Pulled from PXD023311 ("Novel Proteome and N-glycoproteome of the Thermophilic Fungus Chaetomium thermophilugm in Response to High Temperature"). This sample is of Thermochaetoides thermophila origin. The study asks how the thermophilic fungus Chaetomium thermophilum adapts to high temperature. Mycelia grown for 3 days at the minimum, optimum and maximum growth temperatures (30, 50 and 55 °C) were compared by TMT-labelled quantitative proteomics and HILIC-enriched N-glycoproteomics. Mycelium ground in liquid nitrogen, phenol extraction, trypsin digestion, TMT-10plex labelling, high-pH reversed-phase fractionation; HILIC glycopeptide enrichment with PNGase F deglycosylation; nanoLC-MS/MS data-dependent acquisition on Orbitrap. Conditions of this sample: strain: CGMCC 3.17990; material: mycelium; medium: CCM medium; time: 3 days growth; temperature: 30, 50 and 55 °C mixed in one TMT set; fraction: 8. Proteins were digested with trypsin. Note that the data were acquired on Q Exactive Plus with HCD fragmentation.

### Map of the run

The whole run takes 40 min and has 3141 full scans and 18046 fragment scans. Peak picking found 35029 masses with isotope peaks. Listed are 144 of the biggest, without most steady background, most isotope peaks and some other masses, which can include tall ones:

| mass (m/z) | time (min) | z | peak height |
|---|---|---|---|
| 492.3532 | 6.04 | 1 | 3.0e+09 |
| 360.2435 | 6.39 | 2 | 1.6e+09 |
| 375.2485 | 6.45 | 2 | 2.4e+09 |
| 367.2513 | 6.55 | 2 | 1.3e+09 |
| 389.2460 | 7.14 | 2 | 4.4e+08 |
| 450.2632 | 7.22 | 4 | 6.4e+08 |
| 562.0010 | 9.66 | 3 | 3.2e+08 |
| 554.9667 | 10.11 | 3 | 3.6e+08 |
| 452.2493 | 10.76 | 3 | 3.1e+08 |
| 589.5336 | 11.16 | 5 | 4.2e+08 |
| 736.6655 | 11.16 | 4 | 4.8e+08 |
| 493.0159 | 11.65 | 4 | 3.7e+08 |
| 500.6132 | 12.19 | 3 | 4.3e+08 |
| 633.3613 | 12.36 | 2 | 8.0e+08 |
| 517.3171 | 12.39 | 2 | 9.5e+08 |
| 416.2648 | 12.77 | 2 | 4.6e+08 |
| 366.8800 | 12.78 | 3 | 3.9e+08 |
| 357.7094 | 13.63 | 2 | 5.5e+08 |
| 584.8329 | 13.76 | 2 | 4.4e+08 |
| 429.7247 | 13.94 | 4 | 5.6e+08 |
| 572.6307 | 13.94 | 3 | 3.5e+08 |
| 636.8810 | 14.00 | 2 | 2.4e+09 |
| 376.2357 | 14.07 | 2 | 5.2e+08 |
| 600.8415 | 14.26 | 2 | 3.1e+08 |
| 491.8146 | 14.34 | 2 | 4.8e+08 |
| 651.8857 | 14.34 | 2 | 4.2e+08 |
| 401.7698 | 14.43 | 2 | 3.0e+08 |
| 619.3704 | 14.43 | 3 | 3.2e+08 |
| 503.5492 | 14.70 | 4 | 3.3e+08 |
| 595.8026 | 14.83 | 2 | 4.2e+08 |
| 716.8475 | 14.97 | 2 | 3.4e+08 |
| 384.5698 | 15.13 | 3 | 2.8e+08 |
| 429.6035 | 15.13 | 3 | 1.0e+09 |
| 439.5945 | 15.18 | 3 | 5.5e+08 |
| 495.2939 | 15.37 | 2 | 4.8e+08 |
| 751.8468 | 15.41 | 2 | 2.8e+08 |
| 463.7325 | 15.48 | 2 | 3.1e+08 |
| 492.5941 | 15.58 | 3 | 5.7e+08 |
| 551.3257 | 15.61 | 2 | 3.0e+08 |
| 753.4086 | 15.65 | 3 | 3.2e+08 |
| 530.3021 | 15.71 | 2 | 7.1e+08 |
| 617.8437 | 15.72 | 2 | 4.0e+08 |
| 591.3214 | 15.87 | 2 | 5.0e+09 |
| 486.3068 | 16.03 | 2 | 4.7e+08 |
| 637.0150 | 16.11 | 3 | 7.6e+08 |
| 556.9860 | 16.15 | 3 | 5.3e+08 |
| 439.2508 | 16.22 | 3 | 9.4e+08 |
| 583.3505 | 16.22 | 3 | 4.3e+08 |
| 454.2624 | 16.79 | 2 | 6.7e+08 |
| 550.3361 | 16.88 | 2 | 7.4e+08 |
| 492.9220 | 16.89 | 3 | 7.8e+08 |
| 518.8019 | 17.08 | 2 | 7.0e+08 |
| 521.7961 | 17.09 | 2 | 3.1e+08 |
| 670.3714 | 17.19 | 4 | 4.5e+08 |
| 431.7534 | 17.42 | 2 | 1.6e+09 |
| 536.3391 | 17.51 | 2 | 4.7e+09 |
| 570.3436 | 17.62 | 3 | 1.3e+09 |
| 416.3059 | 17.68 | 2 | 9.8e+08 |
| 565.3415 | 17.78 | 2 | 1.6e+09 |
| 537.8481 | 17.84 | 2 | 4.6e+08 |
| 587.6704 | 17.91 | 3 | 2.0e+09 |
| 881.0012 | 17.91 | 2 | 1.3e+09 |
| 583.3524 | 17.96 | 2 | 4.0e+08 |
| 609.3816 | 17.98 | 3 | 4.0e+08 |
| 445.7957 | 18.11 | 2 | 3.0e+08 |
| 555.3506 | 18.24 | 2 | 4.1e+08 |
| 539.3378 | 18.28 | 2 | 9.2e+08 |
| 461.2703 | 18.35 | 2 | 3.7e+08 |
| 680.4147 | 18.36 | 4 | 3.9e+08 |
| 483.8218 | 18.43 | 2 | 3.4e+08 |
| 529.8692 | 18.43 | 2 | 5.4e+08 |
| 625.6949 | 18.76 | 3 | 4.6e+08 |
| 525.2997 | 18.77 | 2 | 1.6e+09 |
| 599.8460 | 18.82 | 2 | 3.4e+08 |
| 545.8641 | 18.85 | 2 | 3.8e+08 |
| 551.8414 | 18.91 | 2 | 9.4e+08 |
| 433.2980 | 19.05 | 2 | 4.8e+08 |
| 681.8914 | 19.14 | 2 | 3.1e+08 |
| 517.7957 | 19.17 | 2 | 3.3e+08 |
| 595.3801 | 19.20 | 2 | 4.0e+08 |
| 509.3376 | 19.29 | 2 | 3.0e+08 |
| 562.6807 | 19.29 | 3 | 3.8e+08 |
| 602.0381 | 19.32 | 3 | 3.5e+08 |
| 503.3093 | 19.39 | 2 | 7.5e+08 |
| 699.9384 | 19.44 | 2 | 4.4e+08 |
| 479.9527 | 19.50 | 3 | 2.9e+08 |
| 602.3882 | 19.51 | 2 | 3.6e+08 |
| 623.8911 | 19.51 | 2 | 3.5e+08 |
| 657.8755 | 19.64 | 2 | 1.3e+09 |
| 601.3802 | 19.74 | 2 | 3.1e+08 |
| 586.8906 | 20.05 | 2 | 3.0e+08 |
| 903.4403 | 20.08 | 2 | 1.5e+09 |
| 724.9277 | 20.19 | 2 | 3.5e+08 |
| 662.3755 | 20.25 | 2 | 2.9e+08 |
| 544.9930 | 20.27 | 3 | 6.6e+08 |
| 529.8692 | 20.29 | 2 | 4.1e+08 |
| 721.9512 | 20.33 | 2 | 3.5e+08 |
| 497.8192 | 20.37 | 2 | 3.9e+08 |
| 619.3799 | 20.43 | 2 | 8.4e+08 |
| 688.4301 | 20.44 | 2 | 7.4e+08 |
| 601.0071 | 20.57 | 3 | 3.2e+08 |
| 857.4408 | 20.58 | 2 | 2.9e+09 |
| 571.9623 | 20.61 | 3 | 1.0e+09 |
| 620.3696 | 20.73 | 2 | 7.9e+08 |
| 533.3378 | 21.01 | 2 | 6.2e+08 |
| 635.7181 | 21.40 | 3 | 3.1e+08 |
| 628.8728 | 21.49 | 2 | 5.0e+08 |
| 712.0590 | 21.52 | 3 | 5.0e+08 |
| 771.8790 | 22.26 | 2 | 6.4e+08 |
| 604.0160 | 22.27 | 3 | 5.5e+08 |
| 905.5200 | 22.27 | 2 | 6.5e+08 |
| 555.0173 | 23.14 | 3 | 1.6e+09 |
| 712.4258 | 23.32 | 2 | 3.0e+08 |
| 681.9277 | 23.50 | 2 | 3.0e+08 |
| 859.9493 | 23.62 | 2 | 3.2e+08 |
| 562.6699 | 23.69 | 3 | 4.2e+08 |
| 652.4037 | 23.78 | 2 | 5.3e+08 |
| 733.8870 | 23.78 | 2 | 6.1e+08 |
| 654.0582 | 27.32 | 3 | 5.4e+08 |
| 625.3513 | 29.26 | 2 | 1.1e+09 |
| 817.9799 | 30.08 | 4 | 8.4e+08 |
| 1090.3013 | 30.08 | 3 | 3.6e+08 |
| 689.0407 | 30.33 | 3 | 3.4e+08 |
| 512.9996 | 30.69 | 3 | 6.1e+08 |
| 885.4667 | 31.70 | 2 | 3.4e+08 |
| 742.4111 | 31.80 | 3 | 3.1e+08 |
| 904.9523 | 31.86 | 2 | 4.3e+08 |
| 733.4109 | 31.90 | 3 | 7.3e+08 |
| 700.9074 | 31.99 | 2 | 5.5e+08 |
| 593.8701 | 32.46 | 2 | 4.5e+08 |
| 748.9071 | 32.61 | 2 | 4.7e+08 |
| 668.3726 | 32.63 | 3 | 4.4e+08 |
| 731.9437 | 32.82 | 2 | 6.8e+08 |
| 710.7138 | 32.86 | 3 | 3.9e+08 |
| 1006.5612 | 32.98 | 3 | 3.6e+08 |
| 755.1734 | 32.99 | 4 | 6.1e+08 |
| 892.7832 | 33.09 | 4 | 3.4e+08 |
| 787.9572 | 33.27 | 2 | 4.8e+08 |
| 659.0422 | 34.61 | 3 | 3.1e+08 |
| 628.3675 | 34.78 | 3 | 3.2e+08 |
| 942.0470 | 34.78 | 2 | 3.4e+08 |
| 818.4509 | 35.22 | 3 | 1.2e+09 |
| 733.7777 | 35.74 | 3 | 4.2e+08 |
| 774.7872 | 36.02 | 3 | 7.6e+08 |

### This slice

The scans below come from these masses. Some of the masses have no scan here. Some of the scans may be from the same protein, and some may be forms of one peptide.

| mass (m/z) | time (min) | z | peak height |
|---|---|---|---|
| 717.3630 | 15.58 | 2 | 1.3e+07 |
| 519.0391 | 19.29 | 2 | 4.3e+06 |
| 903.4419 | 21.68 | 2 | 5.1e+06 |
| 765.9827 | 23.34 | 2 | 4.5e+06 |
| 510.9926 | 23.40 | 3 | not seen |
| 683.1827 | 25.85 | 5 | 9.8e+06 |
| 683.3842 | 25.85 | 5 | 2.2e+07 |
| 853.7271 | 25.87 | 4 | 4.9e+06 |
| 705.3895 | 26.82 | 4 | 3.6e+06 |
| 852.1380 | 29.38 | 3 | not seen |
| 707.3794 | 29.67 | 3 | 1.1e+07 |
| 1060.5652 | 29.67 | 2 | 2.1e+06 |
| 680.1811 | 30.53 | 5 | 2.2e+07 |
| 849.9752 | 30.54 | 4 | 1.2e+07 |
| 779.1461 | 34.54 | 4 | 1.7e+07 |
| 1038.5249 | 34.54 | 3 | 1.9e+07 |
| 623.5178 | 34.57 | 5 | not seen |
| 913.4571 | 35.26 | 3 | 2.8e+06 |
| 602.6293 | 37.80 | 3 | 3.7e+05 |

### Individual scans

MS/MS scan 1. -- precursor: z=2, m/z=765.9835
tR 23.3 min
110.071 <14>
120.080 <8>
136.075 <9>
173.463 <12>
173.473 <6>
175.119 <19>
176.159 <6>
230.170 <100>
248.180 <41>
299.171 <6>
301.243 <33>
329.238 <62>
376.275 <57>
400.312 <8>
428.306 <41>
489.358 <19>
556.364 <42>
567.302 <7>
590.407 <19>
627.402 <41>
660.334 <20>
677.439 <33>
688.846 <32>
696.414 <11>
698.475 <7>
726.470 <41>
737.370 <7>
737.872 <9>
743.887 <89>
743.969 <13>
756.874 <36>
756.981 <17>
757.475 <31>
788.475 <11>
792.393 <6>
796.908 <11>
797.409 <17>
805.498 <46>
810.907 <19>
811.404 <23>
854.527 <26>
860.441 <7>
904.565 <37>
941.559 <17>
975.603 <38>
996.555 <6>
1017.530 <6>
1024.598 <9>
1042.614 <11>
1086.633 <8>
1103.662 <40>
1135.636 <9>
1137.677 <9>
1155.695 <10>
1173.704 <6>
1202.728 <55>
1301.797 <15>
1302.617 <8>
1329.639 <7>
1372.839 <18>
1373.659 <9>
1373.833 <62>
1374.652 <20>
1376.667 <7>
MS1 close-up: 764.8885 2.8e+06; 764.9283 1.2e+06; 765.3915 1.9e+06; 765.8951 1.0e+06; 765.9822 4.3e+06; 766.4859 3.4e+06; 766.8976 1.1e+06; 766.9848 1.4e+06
Suggested sequence: (tmt)-VVQAVQSTLK(tmt)
Probability: 99%
From: Uncharacterized protein (CTHT_0007400, G0RYP3, Chaetomium thermophilum)
What each peak is: 230.170: cleaved tag; 299.171: internal VQA; 301.243: a1; 329.238: b1; 376.275: y1; 400.312: a2; 428.306: b2; 489.358: y2; 556.364: b3; 590.407: y3; 627.402: b4; 677.439: y4; 698.475: a5; 726.470: b5; 756.981: prec-H2O++; 757.475: prec-NH3++; 788.475: y5-NH3; 805.498: y5; 854.527: b6; 904.565: y6; 941.559: b7; 975.603: y7; 1024.598: b8-H2O; 1042.614: b8; 1086.633: y8-NH3; 1103.662: y8; 1137.677: b9-H2O; 1155.695: b9; 1202.728: y9

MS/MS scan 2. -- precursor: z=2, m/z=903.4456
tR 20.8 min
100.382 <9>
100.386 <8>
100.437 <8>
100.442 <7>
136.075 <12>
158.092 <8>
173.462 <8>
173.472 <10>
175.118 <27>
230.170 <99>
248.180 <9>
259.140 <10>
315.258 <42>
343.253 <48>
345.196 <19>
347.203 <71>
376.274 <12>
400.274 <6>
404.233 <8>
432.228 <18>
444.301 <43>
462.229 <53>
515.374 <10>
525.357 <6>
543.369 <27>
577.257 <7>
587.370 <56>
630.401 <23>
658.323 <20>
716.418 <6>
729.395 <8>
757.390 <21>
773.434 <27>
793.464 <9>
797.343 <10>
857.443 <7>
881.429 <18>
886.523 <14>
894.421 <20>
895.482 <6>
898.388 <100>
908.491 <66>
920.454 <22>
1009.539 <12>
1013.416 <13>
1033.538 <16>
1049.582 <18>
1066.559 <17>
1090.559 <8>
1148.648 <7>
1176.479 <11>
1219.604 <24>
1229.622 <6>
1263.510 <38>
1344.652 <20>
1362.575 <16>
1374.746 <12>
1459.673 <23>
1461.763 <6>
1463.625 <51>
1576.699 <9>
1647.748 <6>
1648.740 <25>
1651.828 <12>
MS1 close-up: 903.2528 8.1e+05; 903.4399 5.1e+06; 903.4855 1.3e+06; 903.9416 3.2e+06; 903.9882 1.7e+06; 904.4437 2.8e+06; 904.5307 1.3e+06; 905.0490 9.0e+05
Suggested sequence: (tmt)-ITVSYDTGYDDATR
Probability: 90%
From: Uncharacterized protein (CTHT_0068470, G0SH28, Chaetomium thermophilum)
What each peak is: 136.075: imm Y; 158.092: y1-NH3; 175.118: y1; 230.170: cleaved tag; 259.140: y2-NH3; 315.258: a1; 343.253: b1; 347.203: y3; 444.301: b2; 462.229: y4; 515.374: a3; 525.357: b3-H2O; 543.369: b3; 577.257: y5; 630.401: b4; 793.464: b5; 797.343: y7; 898.388: y8; 908.491: b6; 1009.539: b7; 1013.416: y9; 1066.559: b8; 1176.479: y10; 1229.622: b9; 1263.510: y11; 1344.652: b10; 1362.575: y12; 1459.673: b11; 1463.625: y13

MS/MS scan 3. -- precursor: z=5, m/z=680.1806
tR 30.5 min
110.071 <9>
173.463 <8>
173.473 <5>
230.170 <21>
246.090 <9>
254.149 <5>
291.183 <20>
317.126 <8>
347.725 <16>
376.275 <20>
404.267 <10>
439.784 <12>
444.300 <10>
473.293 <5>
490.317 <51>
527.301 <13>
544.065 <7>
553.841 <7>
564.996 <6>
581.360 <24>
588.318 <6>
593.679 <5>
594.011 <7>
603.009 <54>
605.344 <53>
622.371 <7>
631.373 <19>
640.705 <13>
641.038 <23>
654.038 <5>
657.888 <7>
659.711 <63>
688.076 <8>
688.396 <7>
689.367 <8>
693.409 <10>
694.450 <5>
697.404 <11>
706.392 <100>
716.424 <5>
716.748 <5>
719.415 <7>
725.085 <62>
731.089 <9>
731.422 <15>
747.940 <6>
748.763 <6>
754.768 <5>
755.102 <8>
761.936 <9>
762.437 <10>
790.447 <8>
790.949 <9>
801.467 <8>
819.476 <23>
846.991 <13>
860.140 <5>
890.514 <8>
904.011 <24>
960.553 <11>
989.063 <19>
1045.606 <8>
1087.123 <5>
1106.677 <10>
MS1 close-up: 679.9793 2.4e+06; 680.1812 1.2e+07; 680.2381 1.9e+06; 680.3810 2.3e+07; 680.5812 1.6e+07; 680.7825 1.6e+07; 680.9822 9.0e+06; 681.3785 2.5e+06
Suggested sequence: (tmt)-TIHILAIDHAAHGLNIGLTAMNALTN(deam)NK(tmt)
Probability: 98%
From: Uncharacterized protein (CTHT_0068470, G0SH28, Chaetomium thermophilum)
What each peak is: 110.071: imm H; 230.170: cleaved tag; 246.090: internal MN; 291.183: b3++; 317.126: internal AMN; 347.725: b4++; 376.275: y1; 404.267: b5++; 439.784: b6++; 444.300: b2; 473.293: y2-NH3; 490.317: y2; 527.301: b13+++; 553.841: b8++; 564.996: b14+++; 581.360: b3; 588.318: y3-NH3; 603.009: b15+++; 605.344: y3; 622.371: b9++; 640.705: b16+++; 641.038: b16+++ isotope; 657.888: b10++; 659.711: b17+++; 689.367: y4-NH3; 693.409: b11++; 694.450: b4; 697.404: b18+++; 706.392: y4; 731.089: b19+++; 731.422: b19+++ isotope; 754.768: b20+++; 755.102: b20+++ isotope; 761.936: b12++; 762.437: b12++ isotope; 790.447: b13++; 790.949: b13++ isotope; 801.467: y5-H2O; 819.476: y5; 846.991: b14++; 860.140: b23+++; 890.514: y6; 904.011: b15++; 960.553: b16++; 989.063: b17++; 1045.606: b18++; 1087.123: b19-H2O++; 1106.677: b8

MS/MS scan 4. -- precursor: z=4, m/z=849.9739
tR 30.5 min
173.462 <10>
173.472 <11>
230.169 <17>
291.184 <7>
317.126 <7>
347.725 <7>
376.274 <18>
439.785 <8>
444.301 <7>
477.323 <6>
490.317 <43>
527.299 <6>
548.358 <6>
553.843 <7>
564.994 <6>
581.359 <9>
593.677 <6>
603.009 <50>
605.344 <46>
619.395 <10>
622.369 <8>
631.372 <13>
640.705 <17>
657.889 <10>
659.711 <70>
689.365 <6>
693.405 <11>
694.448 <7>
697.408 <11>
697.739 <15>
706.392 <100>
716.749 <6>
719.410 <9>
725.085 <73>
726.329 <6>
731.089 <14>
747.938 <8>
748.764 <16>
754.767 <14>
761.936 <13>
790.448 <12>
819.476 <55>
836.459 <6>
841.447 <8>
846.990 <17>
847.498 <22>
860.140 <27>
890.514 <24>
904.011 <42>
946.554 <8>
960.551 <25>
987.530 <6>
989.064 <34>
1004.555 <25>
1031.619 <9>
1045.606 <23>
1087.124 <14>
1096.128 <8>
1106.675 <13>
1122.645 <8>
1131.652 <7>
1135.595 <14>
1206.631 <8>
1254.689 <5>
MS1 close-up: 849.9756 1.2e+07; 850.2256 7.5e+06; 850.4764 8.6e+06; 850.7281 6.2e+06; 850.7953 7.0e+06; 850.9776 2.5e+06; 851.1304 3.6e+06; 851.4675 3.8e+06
The same neutral mass as scan 3, in a different charge state and at about the same time. Recurring here: scan 3's b20+++, b23+++, y1, y2, y3, y4, y5 and y6.
Suggested sequence: (tmt)-TIHILAIDHAAHGLNIGLTAMNALTN(deam)NK(tmt)
Probability: 95%
From: Uncharacterized protein (CTHT_0068470, G0SH28, Chaetomium thermophilum)
What each peak is: 230.169: cleaved tag; 291.184: b3++; 317.126: internal AMN; 347.725: b4++; 376.274: y1; 439.785: b6++; 444.301: b2; 490.317: y2; 527.299: b13+++; 553.843: b8++; 564.994: b14+++; 581.359: b3; 603.009: b15+++; 605.344: y3; 622.369: b9++; 640.705: b16+++; 657.889: b10++; 659.711: b17+++; 689.365: y4-NH3; 693.405: b11++; 694.448: b4; 697.408: b18+++; 697.739: b18+++ isotope; 706.392: y4; 731.089: b19+++; 754.767: b20+++; 761.936: b12++; 790.448: b13++; 819.476: y5; 836.459: b22+++; 846.990: b14++; 847.498: b14++ isotope; 860.140: b23+++; 890.514: y6; 904.011: b15++; 960.551: b16++; 987.530: y7-NH3; 989.064: b17++; 1004.555: y7; 1045.606: b18++; 1087.124: b19-H2O++; 1096.128: b19++; 1106.675: b8; 1122.645: b20-H2O++; 1131.652: b20++; 1135.595: y8; 1206.631: y9

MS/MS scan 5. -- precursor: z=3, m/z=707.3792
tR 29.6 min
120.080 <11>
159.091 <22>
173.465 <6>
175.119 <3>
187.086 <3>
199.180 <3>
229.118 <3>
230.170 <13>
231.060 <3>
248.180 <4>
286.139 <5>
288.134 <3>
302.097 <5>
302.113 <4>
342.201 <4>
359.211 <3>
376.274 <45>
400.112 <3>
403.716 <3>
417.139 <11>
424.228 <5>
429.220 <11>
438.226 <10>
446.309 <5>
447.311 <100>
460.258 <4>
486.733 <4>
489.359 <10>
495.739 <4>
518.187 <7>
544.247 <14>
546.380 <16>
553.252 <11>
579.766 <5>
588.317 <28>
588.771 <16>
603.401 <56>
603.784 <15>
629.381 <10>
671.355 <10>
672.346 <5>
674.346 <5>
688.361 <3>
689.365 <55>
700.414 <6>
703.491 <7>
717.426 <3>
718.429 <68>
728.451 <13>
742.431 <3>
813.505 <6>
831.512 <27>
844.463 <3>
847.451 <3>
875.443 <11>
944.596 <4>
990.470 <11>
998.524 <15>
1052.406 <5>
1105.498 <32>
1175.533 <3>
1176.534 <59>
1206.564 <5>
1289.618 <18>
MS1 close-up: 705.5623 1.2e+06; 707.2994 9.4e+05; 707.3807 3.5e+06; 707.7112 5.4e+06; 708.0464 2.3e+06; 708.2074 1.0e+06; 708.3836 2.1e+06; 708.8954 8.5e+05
Suggested sequence: (tmt)-ETQTWDDALLDGVAK(tmt)
Probability: 99%
From: Amino-acid acetyltransferase, mitochondrial (CTHT_0032970, G0S5H4, Chaetomium thermophilum)
What each peak is: 159.091: imm W; 229.118: internal LD; 230.170: cleaved tag; 231.060: internal DD; 286.139: internal LDG; 288.134: internal TW; 302.097: internal DDA; 302.113: internal WD; 342.201: internal LLD; 359.211: b1; 376.274: y1; 417.139: internal WDD; 447.311: y2; 460.258: b2; 518.187: internal TWDD; 546.380: y3; 588.317: b3; 603.401: y4; 671.355: b4-H2O; 689.365: b4; 700.414: y5-H2O; 718.429: y5; 813.505: y6-H2O; 831.512: y6; 847.451: a5; 875.443: b5; 944.596: y7; 990.470: b6; 1105.498: b7; 1176.534: b8; 1289.618: b9

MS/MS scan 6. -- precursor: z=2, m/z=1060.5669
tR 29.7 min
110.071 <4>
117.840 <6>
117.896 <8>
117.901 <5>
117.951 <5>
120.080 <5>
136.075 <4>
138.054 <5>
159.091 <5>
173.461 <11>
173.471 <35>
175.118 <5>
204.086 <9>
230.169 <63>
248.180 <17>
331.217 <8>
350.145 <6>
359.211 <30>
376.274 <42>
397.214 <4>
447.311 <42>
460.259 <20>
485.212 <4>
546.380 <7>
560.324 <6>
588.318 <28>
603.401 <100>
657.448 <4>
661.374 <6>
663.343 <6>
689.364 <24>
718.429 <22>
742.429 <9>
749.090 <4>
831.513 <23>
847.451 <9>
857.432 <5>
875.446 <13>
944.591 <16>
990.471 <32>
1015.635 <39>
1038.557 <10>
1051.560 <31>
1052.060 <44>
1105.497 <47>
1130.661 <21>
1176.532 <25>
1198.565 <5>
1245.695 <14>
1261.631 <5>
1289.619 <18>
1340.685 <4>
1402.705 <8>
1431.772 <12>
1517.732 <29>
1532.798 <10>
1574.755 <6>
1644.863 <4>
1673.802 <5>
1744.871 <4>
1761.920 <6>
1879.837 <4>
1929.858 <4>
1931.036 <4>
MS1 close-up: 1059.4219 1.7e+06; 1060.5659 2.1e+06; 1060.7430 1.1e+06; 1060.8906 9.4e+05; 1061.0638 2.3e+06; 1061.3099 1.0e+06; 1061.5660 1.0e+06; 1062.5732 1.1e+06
The same neutral mass as scan 5, in a different charge state and at about the same time. Recurring here: that scan's b9, y1, y2, y3, y4, y5, y6 and y7.
Suggested sequence: (tmt)-ETQTWDDALLDGVAK(tmt)
Probability: 99%
From: Amino-acid acetyltransferase, mitochondrial (CTHT_0032970, G0S5H4, Chaetomium thermophilum)
What each peak is: 159.091: imm W; 230.169: cleaved tag; 331.217: a1; 359.211: b1; 376.274: y1; 447.311: y2; 460.259: b2; 546.380: y3; 560.324: a3; 588.318: b3; 603.401: y4; 661.374: a4; 689.364: b4; 718.429: y5; 831.513: y6; 847.451: a5; 857.432: b5-H2O; 875.446: b5; 944.591: y7; 990.471: b6; 1015.635: y8; 1051.560: prec-H2O++; 1052.060: prec-NH3++; 1105.497: b7; 1130.661: y9; 1176.532: b8; 1245.695: y10; 1261.631: a9; 1289.619: b9; 1402.705: b10; 1431.772: y11; 1517.732: b11; 1532.798: y12; 1574.755: b12; 1744.871: b14; 1761.920: y14

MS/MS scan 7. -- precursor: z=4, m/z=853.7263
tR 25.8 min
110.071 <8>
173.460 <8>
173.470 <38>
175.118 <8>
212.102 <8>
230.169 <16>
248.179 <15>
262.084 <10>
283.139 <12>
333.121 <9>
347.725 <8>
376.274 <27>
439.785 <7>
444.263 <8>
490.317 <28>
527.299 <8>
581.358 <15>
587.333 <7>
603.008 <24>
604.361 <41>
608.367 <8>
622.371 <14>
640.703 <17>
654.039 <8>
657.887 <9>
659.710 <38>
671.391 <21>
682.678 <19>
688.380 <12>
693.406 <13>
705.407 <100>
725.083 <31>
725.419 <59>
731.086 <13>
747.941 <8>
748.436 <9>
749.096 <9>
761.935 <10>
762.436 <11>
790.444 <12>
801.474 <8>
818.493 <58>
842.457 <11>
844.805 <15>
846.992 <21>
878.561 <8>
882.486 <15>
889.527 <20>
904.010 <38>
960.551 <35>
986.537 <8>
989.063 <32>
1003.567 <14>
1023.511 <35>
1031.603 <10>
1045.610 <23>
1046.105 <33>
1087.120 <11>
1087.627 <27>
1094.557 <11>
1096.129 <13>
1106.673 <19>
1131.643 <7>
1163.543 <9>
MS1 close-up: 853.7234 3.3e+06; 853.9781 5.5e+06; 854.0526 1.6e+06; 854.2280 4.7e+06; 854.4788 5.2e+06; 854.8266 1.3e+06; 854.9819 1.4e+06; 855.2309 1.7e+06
Against scan 3, this peptide measures about 15.01 Da heavier. Recurring here: scan 3's b16++, b16+++, b17++, b17+++, b18++, b19+++, y1 and y2.
Suggested sequence: (tmt)-TIHILAIDHAAHGLNIGLTAM(ox)NALTNNK(tmt)
Probability: 99%
From: Uncharacterized protein (CTHT_0068470, G0SH28, Chaetomium thermophilum)
What each peak is: 110.071: imm H; 230.169: cleaved tag; 262.084: internal M(ox)N; 333.121: internal AM(ox)N; 347.725: b4++; 376.274: y1; 439.785: b6++; 490.317: y2; 527.299: b13+++; 581.358: b3; 587.333: y3-NH3; 603.008: b15+++; 604.361: y3; 622.371: b9++; 640.703: b16+++; 657.887: b10++; 659.710: b17+++; 688.380: y4-NH3; 693.406: b11++; 705.407: y4; 731.086: b19+++; 761.935: b12++; 762.436: b12++ isotope; 790.444: b13++; 818.493: y5; 846.992: b14++; 878.561: b6; 889.527: y6; 904.010: b15++; 960.551: b16++; 986.537: y7-NH3; 989.063: b17++; 1003.567: y7; 1045.610: b18++; 1046.105: b18++ isotope; 1087.120: b19-H2O++; 1087.627: b19-H2O++ isotope; 1096.129: b19++; 1106.673: b8; 1131.643: b20++

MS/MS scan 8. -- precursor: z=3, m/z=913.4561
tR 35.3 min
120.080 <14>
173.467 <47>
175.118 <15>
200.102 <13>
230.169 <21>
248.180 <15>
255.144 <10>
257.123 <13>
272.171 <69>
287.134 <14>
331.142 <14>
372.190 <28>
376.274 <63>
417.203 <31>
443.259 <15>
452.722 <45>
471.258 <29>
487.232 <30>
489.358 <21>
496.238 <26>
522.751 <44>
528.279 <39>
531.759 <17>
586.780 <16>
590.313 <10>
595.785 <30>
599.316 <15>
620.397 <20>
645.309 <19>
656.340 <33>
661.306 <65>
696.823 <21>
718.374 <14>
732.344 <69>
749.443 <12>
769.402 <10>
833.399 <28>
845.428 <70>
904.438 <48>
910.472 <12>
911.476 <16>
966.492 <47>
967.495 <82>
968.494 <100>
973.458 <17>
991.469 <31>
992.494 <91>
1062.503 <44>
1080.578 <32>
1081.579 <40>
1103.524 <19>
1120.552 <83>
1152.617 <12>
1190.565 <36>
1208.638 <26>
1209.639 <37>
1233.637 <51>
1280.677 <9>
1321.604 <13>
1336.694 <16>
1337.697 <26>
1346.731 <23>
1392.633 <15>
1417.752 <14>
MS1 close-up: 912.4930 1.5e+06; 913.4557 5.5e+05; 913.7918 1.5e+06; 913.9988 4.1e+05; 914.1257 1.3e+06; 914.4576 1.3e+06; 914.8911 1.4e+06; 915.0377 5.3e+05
Suggested sequence: (tmt)-VNM(ox)QDASAQMALLQFISC(cam)NVPR
Probability: 99%
From: Aconitate hydratase, mitochondrial (CTHT_0062780, G0SE79, Chaetomium thermophilum)
What each peak is: 120.080: imm F; 175.118: y1; 200.102: internal AQ; 230.169: cleaved tag; 255.144: y2-NH3; 272.171: y2; 287.134: internal SAQ; 331.142: internal AQM; 590.313: b3; 645.309: y5; 718.374: b4; 732.344: y6; 769.402: b5-CH4SO; 833.399: b5; 845.428: y7; 904.438: b6; 973.458: b7-H2O; 991.469: b7; 992.494: y8; 1062.503: b8; 1103.524: y9-NH3; 1120.552: y9; 1190.565: b9; 1233.637: y10; 1321.604: b10; 1346.731: y11; 1392.633: b11; 1417.752: y12

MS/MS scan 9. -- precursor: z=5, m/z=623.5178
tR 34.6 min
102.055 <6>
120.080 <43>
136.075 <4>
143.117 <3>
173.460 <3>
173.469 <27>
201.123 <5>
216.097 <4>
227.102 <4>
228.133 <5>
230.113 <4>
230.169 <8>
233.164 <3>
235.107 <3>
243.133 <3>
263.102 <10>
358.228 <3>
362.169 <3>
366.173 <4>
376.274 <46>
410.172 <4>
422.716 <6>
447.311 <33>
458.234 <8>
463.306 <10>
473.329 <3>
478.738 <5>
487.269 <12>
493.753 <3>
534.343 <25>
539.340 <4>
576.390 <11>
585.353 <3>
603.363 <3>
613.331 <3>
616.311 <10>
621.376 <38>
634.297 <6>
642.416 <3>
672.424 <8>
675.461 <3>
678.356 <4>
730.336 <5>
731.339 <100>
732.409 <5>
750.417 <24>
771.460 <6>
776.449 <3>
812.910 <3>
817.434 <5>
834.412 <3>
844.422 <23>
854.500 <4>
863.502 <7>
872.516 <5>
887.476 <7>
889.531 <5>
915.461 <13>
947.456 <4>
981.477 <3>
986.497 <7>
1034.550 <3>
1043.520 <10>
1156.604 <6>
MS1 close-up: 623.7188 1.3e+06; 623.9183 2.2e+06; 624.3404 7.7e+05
Suggested sequence: (tmt)-GAEEDLAAGINTNQEVFDFLESSAK(tmt)
Probability: 99%
From: Aconitate hydratase, mitochondrial (CTHT_0062780, G0SE79, Chaetomium thermophilum)
What each peak is: 102.055: imm E; 120.080: imm F; 216.097: internal NT; 228.133: internal IN; 230.169: cleaved tag; 235.107: internal FD-CO; 243.133: internal LE; 263.102: internal FD; 358.228: b2; 362.169: internal VFD; 376.274: y1; 410.172: internal FDF; 447.311: y2; 487.269: b3; 534.343: y3; 603.363: y4-H2O; 616.311: b4; 621.376: y4; 731.339: b5; 732.409: y5-H2O; 750.417: y5; 844.422: b6; 863.502: y6; 915.461: b7; 986.497: b8; 1043.520: b9; 1156.604: b10

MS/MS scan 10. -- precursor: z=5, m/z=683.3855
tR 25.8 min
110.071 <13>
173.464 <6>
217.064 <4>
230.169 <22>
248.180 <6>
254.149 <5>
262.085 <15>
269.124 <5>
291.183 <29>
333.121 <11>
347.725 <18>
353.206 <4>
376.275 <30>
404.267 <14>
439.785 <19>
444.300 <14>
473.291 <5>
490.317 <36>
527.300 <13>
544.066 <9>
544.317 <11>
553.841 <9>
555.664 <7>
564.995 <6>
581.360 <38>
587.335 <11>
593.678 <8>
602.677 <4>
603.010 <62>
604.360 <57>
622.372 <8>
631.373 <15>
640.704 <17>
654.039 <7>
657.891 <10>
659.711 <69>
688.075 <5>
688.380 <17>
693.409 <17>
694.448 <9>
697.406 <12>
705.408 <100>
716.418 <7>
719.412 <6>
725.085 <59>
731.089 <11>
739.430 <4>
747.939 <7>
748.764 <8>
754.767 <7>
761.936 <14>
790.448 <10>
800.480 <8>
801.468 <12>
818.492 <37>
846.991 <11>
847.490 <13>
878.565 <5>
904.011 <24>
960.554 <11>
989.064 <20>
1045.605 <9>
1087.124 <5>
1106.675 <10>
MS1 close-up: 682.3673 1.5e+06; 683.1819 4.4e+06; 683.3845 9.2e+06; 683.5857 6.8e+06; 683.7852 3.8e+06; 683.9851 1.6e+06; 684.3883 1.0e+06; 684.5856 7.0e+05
Suggested sequence: (tmt)-TIHILAIDHAAHGLNIGLTAM(ox)NALTNNK(tmt) picked at isotope +1
Probability: 98%
From: Uncharacterized protein (CTHT_0068470, G0SH28, Chaetomium thermophilum)
What each peak is: 110.071: imm H; 230.169: cleaved tag; 262.085: internal M(ox)N; 291.183: b3++; 333.121: internal AM(ox)N; 347.725: b4++; 353.206: y4++; 376.275: y1; 404.267: b5++; 439.785: b6++; 444.300: b2; 473.291: y2-NH3; 490.317: y2; 527.300: b13+++; 553.841: b8++; 564.995: b14+++; 581.360: b3; 587.335: y3-NH3; 603.010: b15+++; 604.360: y3; 622.372: b9++; 640.704: b16+++; 657.891: b10++; 659.711: b17+++; 688.380: y4-NH3; 693.409: b11++; 694.448: b4; 697.406: b18+++; 705.408: y4; 731.089: b19+++; 754.767: b20+++; 761.936: b12++; 790.448: b13++; 800.480: y5-H2O; 801.468: y5-NH3; 818.492: y5; 846.991: b14++; 847.490: b14++ isotope; 878.565: b6; 904.011: b15++; 960.554: b16++; 989.064: b17++; 1045.605: b18++; 1087.124: b19-H2O++; 1106.675: b8

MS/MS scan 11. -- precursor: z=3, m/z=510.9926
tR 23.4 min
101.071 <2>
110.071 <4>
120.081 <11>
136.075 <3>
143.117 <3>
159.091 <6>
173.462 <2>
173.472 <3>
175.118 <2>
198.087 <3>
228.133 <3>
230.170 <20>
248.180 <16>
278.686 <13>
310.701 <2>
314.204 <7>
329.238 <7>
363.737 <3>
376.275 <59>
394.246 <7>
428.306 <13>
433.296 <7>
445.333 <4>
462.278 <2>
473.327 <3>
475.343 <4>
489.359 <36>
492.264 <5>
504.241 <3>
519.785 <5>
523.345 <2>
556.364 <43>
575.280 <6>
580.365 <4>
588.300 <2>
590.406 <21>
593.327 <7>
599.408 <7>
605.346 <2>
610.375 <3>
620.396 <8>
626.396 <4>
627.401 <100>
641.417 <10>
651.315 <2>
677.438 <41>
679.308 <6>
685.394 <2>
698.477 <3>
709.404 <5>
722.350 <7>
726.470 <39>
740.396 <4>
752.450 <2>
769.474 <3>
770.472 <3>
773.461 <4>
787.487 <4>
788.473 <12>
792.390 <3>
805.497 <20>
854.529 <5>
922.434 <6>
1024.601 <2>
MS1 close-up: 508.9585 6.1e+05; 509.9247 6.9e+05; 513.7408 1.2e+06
Same neutral mass as scan 1, in a different charge state and at about the same time. The peaks in common include that scan's b4, b5, b6, y1, y2, y3, y4 and y5.
Suggested sequence: (tmt)-VVQAVQSTLK(tmt)
Probability: 99%
From: Uncharacterized protein (CTHT_0007400, G0RYP3, Chaetomium thermophilum)
What each peak is: 101.071: imm Q; 228.133: internal VQ; 230.170: cleaved tag; 329.238: b1; 376.275: y1; 394.246: y5-H2O++; 428.306: b2; 489.359: y2; 556.364: b3; 590.406: y3; 599.408: a4; 610.375: b4-NH3; 627.401: b4; 677.438: y4; 698.477: a5; 726.470: b5; 787.487: y5-H2O; 788.473: y5-NH3; 805.497: y5; 854.529: b6; 1024.601: b8-H2O

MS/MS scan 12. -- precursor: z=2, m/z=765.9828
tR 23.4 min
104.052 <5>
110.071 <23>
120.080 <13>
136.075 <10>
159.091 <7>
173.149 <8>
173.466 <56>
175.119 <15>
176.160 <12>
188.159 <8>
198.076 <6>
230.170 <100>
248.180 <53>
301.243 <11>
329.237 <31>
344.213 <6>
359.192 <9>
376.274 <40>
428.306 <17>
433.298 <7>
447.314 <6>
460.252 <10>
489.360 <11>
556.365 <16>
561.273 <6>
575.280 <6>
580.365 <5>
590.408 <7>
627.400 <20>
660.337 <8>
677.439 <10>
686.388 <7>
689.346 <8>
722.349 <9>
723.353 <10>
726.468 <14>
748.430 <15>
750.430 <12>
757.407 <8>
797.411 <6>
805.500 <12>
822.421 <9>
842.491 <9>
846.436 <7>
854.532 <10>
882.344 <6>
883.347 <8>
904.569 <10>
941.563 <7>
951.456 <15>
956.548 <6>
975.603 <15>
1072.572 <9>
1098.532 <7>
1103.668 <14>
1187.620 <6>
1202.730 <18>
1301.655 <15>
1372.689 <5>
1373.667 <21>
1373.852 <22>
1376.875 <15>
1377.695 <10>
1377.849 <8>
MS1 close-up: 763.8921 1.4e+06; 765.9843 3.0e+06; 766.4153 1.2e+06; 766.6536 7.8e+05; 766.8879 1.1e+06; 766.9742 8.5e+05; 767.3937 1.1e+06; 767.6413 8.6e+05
Same precursor as scan 1 and at about the same time. The peaks in common include that scan's y2, y3, y4, y5, y6, y7, y8 and y9.
Suggested sequence: (tmt)-VVQAVQSTLK(tmt)
Probability: 99%
From: Uncharacterized protein (CTHT_0007400, G0RYP3, Chaetomium thermophilum)
What each peak is: 230.170: cleaved tag; 301.243: a1; 329.237: b1; 376.274: y1; 428.306: b2; 489.360: y2; 556.365: b3; 590.408: y3; 627.400: b4; 677.439: y4; 726.468: b5; 805.500: y5; 854.532: b6; 904.569: y6; 941.563: b7; 975.603: y7; 1103.668: y8; 1202.730: y9

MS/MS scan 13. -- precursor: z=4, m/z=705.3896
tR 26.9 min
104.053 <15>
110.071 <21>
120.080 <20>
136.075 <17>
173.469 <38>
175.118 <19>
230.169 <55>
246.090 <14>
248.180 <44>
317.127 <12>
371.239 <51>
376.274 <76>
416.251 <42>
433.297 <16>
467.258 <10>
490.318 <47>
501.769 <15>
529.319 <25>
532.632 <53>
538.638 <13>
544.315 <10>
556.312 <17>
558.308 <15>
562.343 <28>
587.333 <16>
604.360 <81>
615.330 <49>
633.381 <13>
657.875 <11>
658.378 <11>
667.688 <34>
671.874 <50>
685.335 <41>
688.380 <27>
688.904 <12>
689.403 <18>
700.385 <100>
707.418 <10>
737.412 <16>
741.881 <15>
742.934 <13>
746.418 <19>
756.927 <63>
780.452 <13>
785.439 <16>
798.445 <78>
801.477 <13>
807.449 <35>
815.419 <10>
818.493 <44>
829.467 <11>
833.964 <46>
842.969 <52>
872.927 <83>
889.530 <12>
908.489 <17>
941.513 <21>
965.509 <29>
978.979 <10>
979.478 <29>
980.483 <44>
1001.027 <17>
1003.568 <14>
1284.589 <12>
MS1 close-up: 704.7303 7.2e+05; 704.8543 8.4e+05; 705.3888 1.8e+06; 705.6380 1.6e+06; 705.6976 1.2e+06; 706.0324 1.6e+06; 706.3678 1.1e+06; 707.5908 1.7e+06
Relative to scan 7, the neutral mass is about 593.35 Da lighter. Shared peaks include scan 7's y1, y2, y3, y5, y6 and y7.
Suggested sequence: (tmt)-AIDHAAHGLNIGLTAMNALTNNK(tmt)
Probability: 99%
From: Uncharacterized protein (CTHT_0068470, G0SH28, Chaetomium thermophilum)
What each peak is: 104.053: imm M; 110.071: imm H; 230.169: cleaved tag; 246.090: internal MN; 317.127: internal AMN; 376.274: y1; 467.258: b12+++; 490.318: y2; 501.769: b8++; 529.319: b3; 538.638: b14+++; 558.308: b9++; 587.333: y3-NH3; 604.360: y3; 615.330: b10++; 667.688: b18+++; 671.874: b11++; 688.380: y4-NH3; 700.385: b12++; 737.412: b5; 756.927: b13++; 798.445: b14-H2O++; 807.449: b14++; 818.493: y5; 833.964: b15-H2O++; 842.969: b15++; 889.530: y6; 908.489: b16++; 965.509: b17++; 1001.027: b18++; 1003.568: y7

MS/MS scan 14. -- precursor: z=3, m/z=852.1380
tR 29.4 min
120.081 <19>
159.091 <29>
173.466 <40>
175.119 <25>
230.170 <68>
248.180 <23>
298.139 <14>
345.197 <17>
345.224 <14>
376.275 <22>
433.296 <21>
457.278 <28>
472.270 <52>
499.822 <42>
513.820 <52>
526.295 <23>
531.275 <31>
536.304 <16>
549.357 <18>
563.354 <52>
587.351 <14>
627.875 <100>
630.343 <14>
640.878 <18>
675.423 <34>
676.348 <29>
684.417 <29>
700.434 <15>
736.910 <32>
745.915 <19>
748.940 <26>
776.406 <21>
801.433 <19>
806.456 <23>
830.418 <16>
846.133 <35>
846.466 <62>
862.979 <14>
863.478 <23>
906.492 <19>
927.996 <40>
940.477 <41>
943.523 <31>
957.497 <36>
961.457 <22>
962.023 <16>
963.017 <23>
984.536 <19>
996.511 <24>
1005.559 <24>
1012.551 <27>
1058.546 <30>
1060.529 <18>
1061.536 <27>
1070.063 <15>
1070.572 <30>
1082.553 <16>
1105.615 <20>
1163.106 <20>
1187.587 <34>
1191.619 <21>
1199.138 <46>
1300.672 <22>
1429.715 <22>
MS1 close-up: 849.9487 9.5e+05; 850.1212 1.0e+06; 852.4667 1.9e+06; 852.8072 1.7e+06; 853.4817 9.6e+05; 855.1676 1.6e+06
Suggested sequence: (tmt)-DK(tmt)PNIVEIEDNEIIEAVR
Probability: 99%
From: Uncharacterized protein (CTHT_0007400, G0RYP3, Chaetomium thermophilum)
What each peak is: 175.119: y1; 230.170: cleaved tag; 345.197: b1; 345.224: y3; 457.278: b4++; 513.820: b5++; 563.354: b6++; 587.351: y5; 627.875: b7++; 684.417: b8++; 700.434: y6; 748.940: b9++; 806.456: b10++; 846.133: prec-H2O+++; 846.466: prec-NH3+++; 863.478: b11++; 927.996: b12++; 943.523: y8; 984.536: b13++; 1058.546: y9; 1187.587: y10; 1300.672: y11; 1429.715: y12

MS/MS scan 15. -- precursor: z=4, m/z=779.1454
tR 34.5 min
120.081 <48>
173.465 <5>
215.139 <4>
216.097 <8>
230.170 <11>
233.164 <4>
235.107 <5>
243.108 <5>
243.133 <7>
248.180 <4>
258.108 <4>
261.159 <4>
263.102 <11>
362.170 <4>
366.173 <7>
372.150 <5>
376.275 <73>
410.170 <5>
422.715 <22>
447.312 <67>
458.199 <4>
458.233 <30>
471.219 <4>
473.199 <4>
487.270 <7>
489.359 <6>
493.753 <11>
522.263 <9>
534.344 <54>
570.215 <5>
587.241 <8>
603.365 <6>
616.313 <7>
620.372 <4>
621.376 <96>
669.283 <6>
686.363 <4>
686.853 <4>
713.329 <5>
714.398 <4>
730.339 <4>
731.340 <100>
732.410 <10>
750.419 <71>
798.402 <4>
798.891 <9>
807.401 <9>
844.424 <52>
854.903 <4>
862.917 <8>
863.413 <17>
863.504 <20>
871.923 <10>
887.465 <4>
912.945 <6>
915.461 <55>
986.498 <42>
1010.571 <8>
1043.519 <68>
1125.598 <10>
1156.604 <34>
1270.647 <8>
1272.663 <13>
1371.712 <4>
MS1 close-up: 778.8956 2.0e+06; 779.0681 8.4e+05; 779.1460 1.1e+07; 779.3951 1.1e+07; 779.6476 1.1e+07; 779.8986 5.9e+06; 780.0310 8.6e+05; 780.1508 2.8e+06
Same neutral mass as scan 9, at another charge and at about the same time. The peaks in common include scan 9's b9, b10, y1, y2, y3, y4, y5 and y6.
Suggested sequence: (tmt)-GAEEDLAAGINTNQEVFDFLESSAK(tmt)
Probability: 99%
From: Aconitate hydratase, mitochondrial (CTHT_0062780, G0SE79, Chaetomium thermophilum)
What each peak is: 120.081: imm F; 215.139: internal LE-CO; 216.097: internal NT; 230.170: cleaved tag; 233.164: internal FL-CO; 235.107: internal FD-CO; 243.108: internal NQ; 243.133: internal LE; 258.108: internal QE; 261.159: internal FL; 263.102: internal FD; 362.170: internal VFD; 372.150: internal NQE; 376.275: y1; 410.170: internal FDF; 447.312: y2; 458.199: internal NTNQ; 471.219: internal NQEV; 473.199: internal TNQE; 487.270: b3; 534.344: y3; 603.365: y4-H2O; 616.313: b4; 621.376: y4; 713.329: b5-H2O; 731.340: b5; 732.410: y5-H2O; 750.419: y5; 844.424: b6; 863.504: y6; 887.465: a7; 915.461: b7; 986.498: b8; 1010.571: y7; 1043.519: b9; 1125.598: y8; 1156.604: b10; 1270.647: b11; 1272.663: y9

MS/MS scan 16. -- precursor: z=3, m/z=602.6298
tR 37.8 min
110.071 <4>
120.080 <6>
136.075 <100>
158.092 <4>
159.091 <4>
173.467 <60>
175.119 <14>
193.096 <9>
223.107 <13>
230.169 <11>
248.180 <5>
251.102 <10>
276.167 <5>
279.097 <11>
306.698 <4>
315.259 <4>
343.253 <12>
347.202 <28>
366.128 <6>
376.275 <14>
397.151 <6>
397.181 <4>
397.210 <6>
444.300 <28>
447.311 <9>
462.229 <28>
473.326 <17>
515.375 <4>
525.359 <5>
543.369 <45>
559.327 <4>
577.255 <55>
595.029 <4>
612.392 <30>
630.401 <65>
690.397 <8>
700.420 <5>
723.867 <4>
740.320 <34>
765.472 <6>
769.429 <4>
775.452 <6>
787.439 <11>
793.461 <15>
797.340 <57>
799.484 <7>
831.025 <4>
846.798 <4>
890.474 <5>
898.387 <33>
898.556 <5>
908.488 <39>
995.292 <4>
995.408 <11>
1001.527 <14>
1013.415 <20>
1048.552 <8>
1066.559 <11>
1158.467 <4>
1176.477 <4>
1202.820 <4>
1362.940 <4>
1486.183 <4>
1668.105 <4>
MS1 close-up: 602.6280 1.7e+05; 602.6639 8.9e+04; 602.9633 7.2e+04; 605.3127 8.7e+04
Same neutral mass as scan 2, in a different charge state, but 17 min later. Shared peaks include that scan's y1, y3, y4, y5, y7, y8, y9 and y10.
Suggested sequence: (tmt)-ITVSYDTGYDDATR
Probability: 99%
From: Uncharacterized protein (CTHT_0068470, G0SH28, Chaetomium thermophilum)
What each peak is: 136.075: imm Y; 158.092: y1-NH3; 175.119: y1; 223.107: y4-NH3++; 230.169: cleaved tag; 251.102: internal SY; 276.167: y2; 279.097: internal YD; 315.259: a1; 343.253: b1; 347.202: y3; 366.128: internal SYD; 444.300: b2; 462.229: y4; 515.375: a3; 525.359: b3-H2O; 543.369: b3; 577.255: y5; 612.392: b4-H2O; 630.401: b4; 740.320: y6; 765.472: a5; 775.452: b5-H2O; 793.461: b5; 797.340: y7; 890.474: b6-H2O; 898.387: y8; 908.488: b6; 995.408: y9-H2O; 1013.415: y9; 1048.552: b8-H2O; 1066.559: b8; 1158.467: y10-H2O; 1176.477: y10

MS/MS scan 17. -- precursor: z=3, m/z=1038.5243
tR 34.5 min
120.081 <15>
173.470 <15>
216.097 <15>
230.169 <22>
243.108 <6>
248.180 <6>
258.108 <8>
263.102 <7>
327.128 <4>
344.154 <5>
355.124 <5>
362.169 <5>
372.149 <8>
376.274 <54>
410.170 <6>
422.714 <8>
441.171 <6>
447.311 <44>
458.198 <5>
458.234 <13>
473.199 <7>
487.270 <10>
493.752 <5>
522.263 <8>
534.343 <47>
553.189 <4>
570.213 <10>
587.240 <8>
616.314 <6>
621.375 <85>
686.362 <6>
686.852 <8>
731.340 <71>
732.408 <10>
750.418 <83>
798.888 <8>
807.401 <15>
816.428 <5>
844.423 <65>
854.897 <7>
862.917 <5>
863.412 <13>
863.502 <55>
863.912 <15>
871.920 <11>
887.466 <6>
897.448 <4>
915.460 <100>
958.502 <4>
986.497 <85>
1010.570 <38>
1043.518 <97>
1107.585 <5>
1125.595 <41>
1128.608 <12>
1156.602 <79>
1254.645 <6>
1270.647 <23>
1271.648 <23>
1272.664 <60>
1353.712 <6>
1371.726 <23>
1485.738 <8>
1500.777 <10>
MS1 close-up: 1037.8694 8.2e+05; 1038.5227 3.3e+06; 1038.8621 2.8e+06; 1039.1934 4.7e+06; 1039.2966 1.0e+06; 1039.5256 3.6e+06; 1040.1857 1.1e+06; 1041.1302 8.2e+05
The same neutral mass as scan 15, at another charge and at about the same time. The peaks in common include that scan's y2, y3, y4, y5, y6, y7, y8 and y9.
Suggested sequence: (tmt)-GAEEDLAAGINTNQEVFDFLESSAK(tmt)
Probability: 99%
From: Aconitate hydratase, mitochondrial (CTHT_0062780, G0SE79, Chaetomium thermophilum)
What each peak is: 120.081: imm F; 216.097: internal NT; 230.169: cleaved tag; 243.108: internal NQ; 258.108: internal QE; 263.102: internal FD; 344.154: internal TNQ; 362.169: internal VFD; 372.149: internal NQE; 376.274: y1; 410.170: internal FDF; 447.311: y2; 458.198: internal NTNQ; 473.199: internal TNQE; 487.270: b3; 534.343: y3; 616.314: b4; 621.375: y4; 731.340: b5; 732.408: y5-H2O; 750.418: y5; 816.428: a6; 844.423: b6; 863.502: y6; 887.466: a7; 897.448: b7-H2O; 915.460: b7; 958.502: a8; 986.497: b8; 1010.570: y7; 1043.518: b9; 1107.585: y8-H2O; 1125.595: y8; 1128.608: a10; 1156.602: b10; 1254.645: y9-H2O; 1270.647: b11; 1271.648: b11 isotope; 1272.664: y9; 1353.712: y10-H2O; 1371.726: y10; 1485.738: b13; 1500.777: y11

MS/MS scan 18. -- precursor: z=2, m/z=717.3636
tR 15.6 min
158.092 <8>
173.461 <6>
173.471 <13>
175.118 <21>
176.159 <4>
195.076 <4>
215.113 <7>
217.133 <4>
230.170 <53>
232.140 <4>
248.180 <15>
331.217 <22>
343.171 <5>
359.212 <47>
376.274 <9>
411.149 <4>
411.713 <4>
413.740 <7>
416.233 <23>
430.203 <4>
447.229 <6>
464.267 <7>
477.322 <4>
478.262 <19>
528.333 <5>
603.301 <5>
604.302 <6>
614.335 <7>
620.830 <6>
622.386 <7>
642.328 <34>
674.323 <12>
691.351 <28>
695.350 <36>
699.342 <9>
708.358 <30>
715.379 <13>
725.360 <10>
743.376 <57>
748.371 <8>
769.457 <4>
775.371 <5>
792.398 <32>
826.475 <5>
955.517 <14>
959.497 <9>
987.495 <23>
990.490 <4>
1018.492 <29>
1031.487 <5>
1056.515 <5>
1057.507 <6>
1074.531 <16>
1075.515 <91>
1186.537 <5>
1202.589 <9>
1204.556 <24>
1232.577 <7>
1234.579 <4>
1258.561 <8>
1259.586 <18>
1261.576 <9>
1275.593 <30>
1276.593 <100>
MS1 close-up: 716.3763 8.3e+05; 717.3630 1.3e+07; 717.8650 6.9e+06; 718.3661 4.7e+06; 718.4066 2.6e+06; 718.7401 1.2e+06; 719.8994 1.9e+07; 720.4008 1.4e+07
Suggested sequence: (tmt)-EGPETPFSQGR
Probability: 99%
From: Aconitate hydratase, mitochondrial (CTHT_0062780, G0SE79, Chaetomium thermophilum)
What each peak is: 158.092: y1-NH3; 175.118: y1; 215.113: y2-NH3; 230.170: cleaved tag; 232.140: y2; 331.217: a1; 343.171: y3-NH3; 359.212: b1; 416.233: b2; 430.203: y4-NH3; 447.229: y4; 614.335: a4; 642.328: b4; 674.323: y6-NH3; 691.351: y6; 708.358: prec-H2O++; 715.379: a5; 725.360: b5-H2O; 743.376: b5; 775.371: y7-NH3; 792.398: y7; 959.497: a7; 987.495: b7; 1018.492: y9; 1056.515: b8-H2O; 1057.507: y10-H2O; 1074.531: b8; 1075.515: y10; 1202.589: b9

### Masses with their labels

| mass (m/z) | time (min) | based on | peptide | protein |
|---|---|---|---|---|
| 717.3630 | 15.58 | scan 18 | (tmt)-EGPETPFSQGR | Aconitate hydratase, mitochondrial (G0SE79) |
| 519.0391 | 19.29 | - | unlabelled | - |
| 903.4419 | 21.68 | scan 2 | (tmt)-ITVSYDTGYDDATR | Uncharacterized protein (G0SH28) |
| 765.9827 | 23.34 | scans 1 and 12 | (tmt)-VVQAVQSTLK(tmt) | Uncharacterized protein (G0RYP3) |
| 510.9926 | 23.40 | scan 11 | (tmt)-VVQAVQSTLK(tmt) | Uncharacterized protein (G0RYP3) |
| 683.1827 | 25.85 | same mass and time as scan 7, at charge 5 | (tmt)-TIHILAIDHAAHGLNIGLTAM(ox)NALTNNK(tmt) | Uncharacterized protein (G0SH28) |
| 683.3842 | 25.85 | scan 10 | (tmt)-TIHILAIDHAAHGLNIGLTAM(ox)NALTNNK(tmt) picked at isotope +1 | Uncharacterized protein (G0SH28) |
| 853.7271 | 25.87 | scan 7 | (tmt)-TIHILAIDHAAHGLNIGLTAM(ox)NALTNNK(tmt) | Uncharacterized protein (G0SH28) |
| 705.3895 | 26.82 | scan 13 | (tmt)-AIDHAAHGLNIGLTAMNALTNNK(tmt) | Uncharacterized protein (G0SH28) |
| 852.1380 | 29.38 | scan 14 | (tmt)-DK(tmt)PNIVEIEDNEIIEAVR | Uncharacterized protein (G0RYP3) |
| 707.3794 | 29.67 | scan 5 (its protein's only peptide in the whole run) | (tmt)-ETQTWDDALLDGVAK(tmt) | Amino-acid acetyltransferase, mitochondrial (G0S5H4) (rests on one peptide) |
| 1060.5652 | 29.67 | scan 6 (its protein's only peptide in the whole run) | (tmt)-ETQTWDDALLDGVAK(tmt) | Amino-acid acetyltransferase, mitochondrial (G0S5H4) (rests on one peptide) |
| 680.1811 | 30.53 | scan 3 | (tmt)-TIHILAIDHAAHGLNIGLTAMNALTN(deam)NK(tmt) | Uncharacterized protein (G0SH28) |
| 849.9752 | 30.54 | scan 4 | (tmt)-TIHILAIDHAAHGLNIGLTAMNALTN(deam)NK(tmt) | Uncharacterized protein (G0SH28) |
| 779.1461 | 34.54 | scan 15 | (tmt)-GAEEDLAAGINTNQEVFDFLESSAK(tmt) | Aconitate hydratase, mitochondrial (G0SE79) |
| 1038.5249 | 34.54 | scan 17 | (tmt)-GAEEDLAAGINTNQEVFDFLESSAK(tmt) | Aconitate hydratase, mitochondrial (G0SE79) |
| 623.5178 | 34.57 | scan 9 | (tmt)-GAEEDLAAGINTNQEVFDFLESSAK(tmt) | Aconitate hydratase, mitochondrial (G0SE79) |
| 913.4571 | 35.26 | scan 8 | (tmt)-VNM(ox)QDASAQMALLQFISC(cam)NVPR | Aconitate hydratase, mitochondrial (G0SE79) |
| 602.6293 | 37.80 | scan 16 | (tmt)-ITVSYDTGYDDATR | Uncharacterized protein (G0SH28) |

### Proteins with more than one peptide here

- Scans 1, 11, 12 and 14: 2 peptides of Uncharacterized protein (CTHT_0007400, G0RYP3, Chaetomium thermophilum). These scans cover residues 883-892 and 1297-1314 of its 2563 residues.
- Scans 2, 3, 4, 7, 10, 13 and 16: 3 peptides of Uncharacterized protein (CTHT_0068470, G0SH28, Chaetomium thermophilum). These scans cover residues 19-32 and 90-117 of its 138 residues.
- Scans 8, 9, 15, 17 and 18: 3 peptides of Aconitate hydratase, mitochondrial (CTHT_0062780, G0SE79, Chaetomium thermophilum). These scans cover residues 106-127, 145-169 and 554-564 of its 812 residues.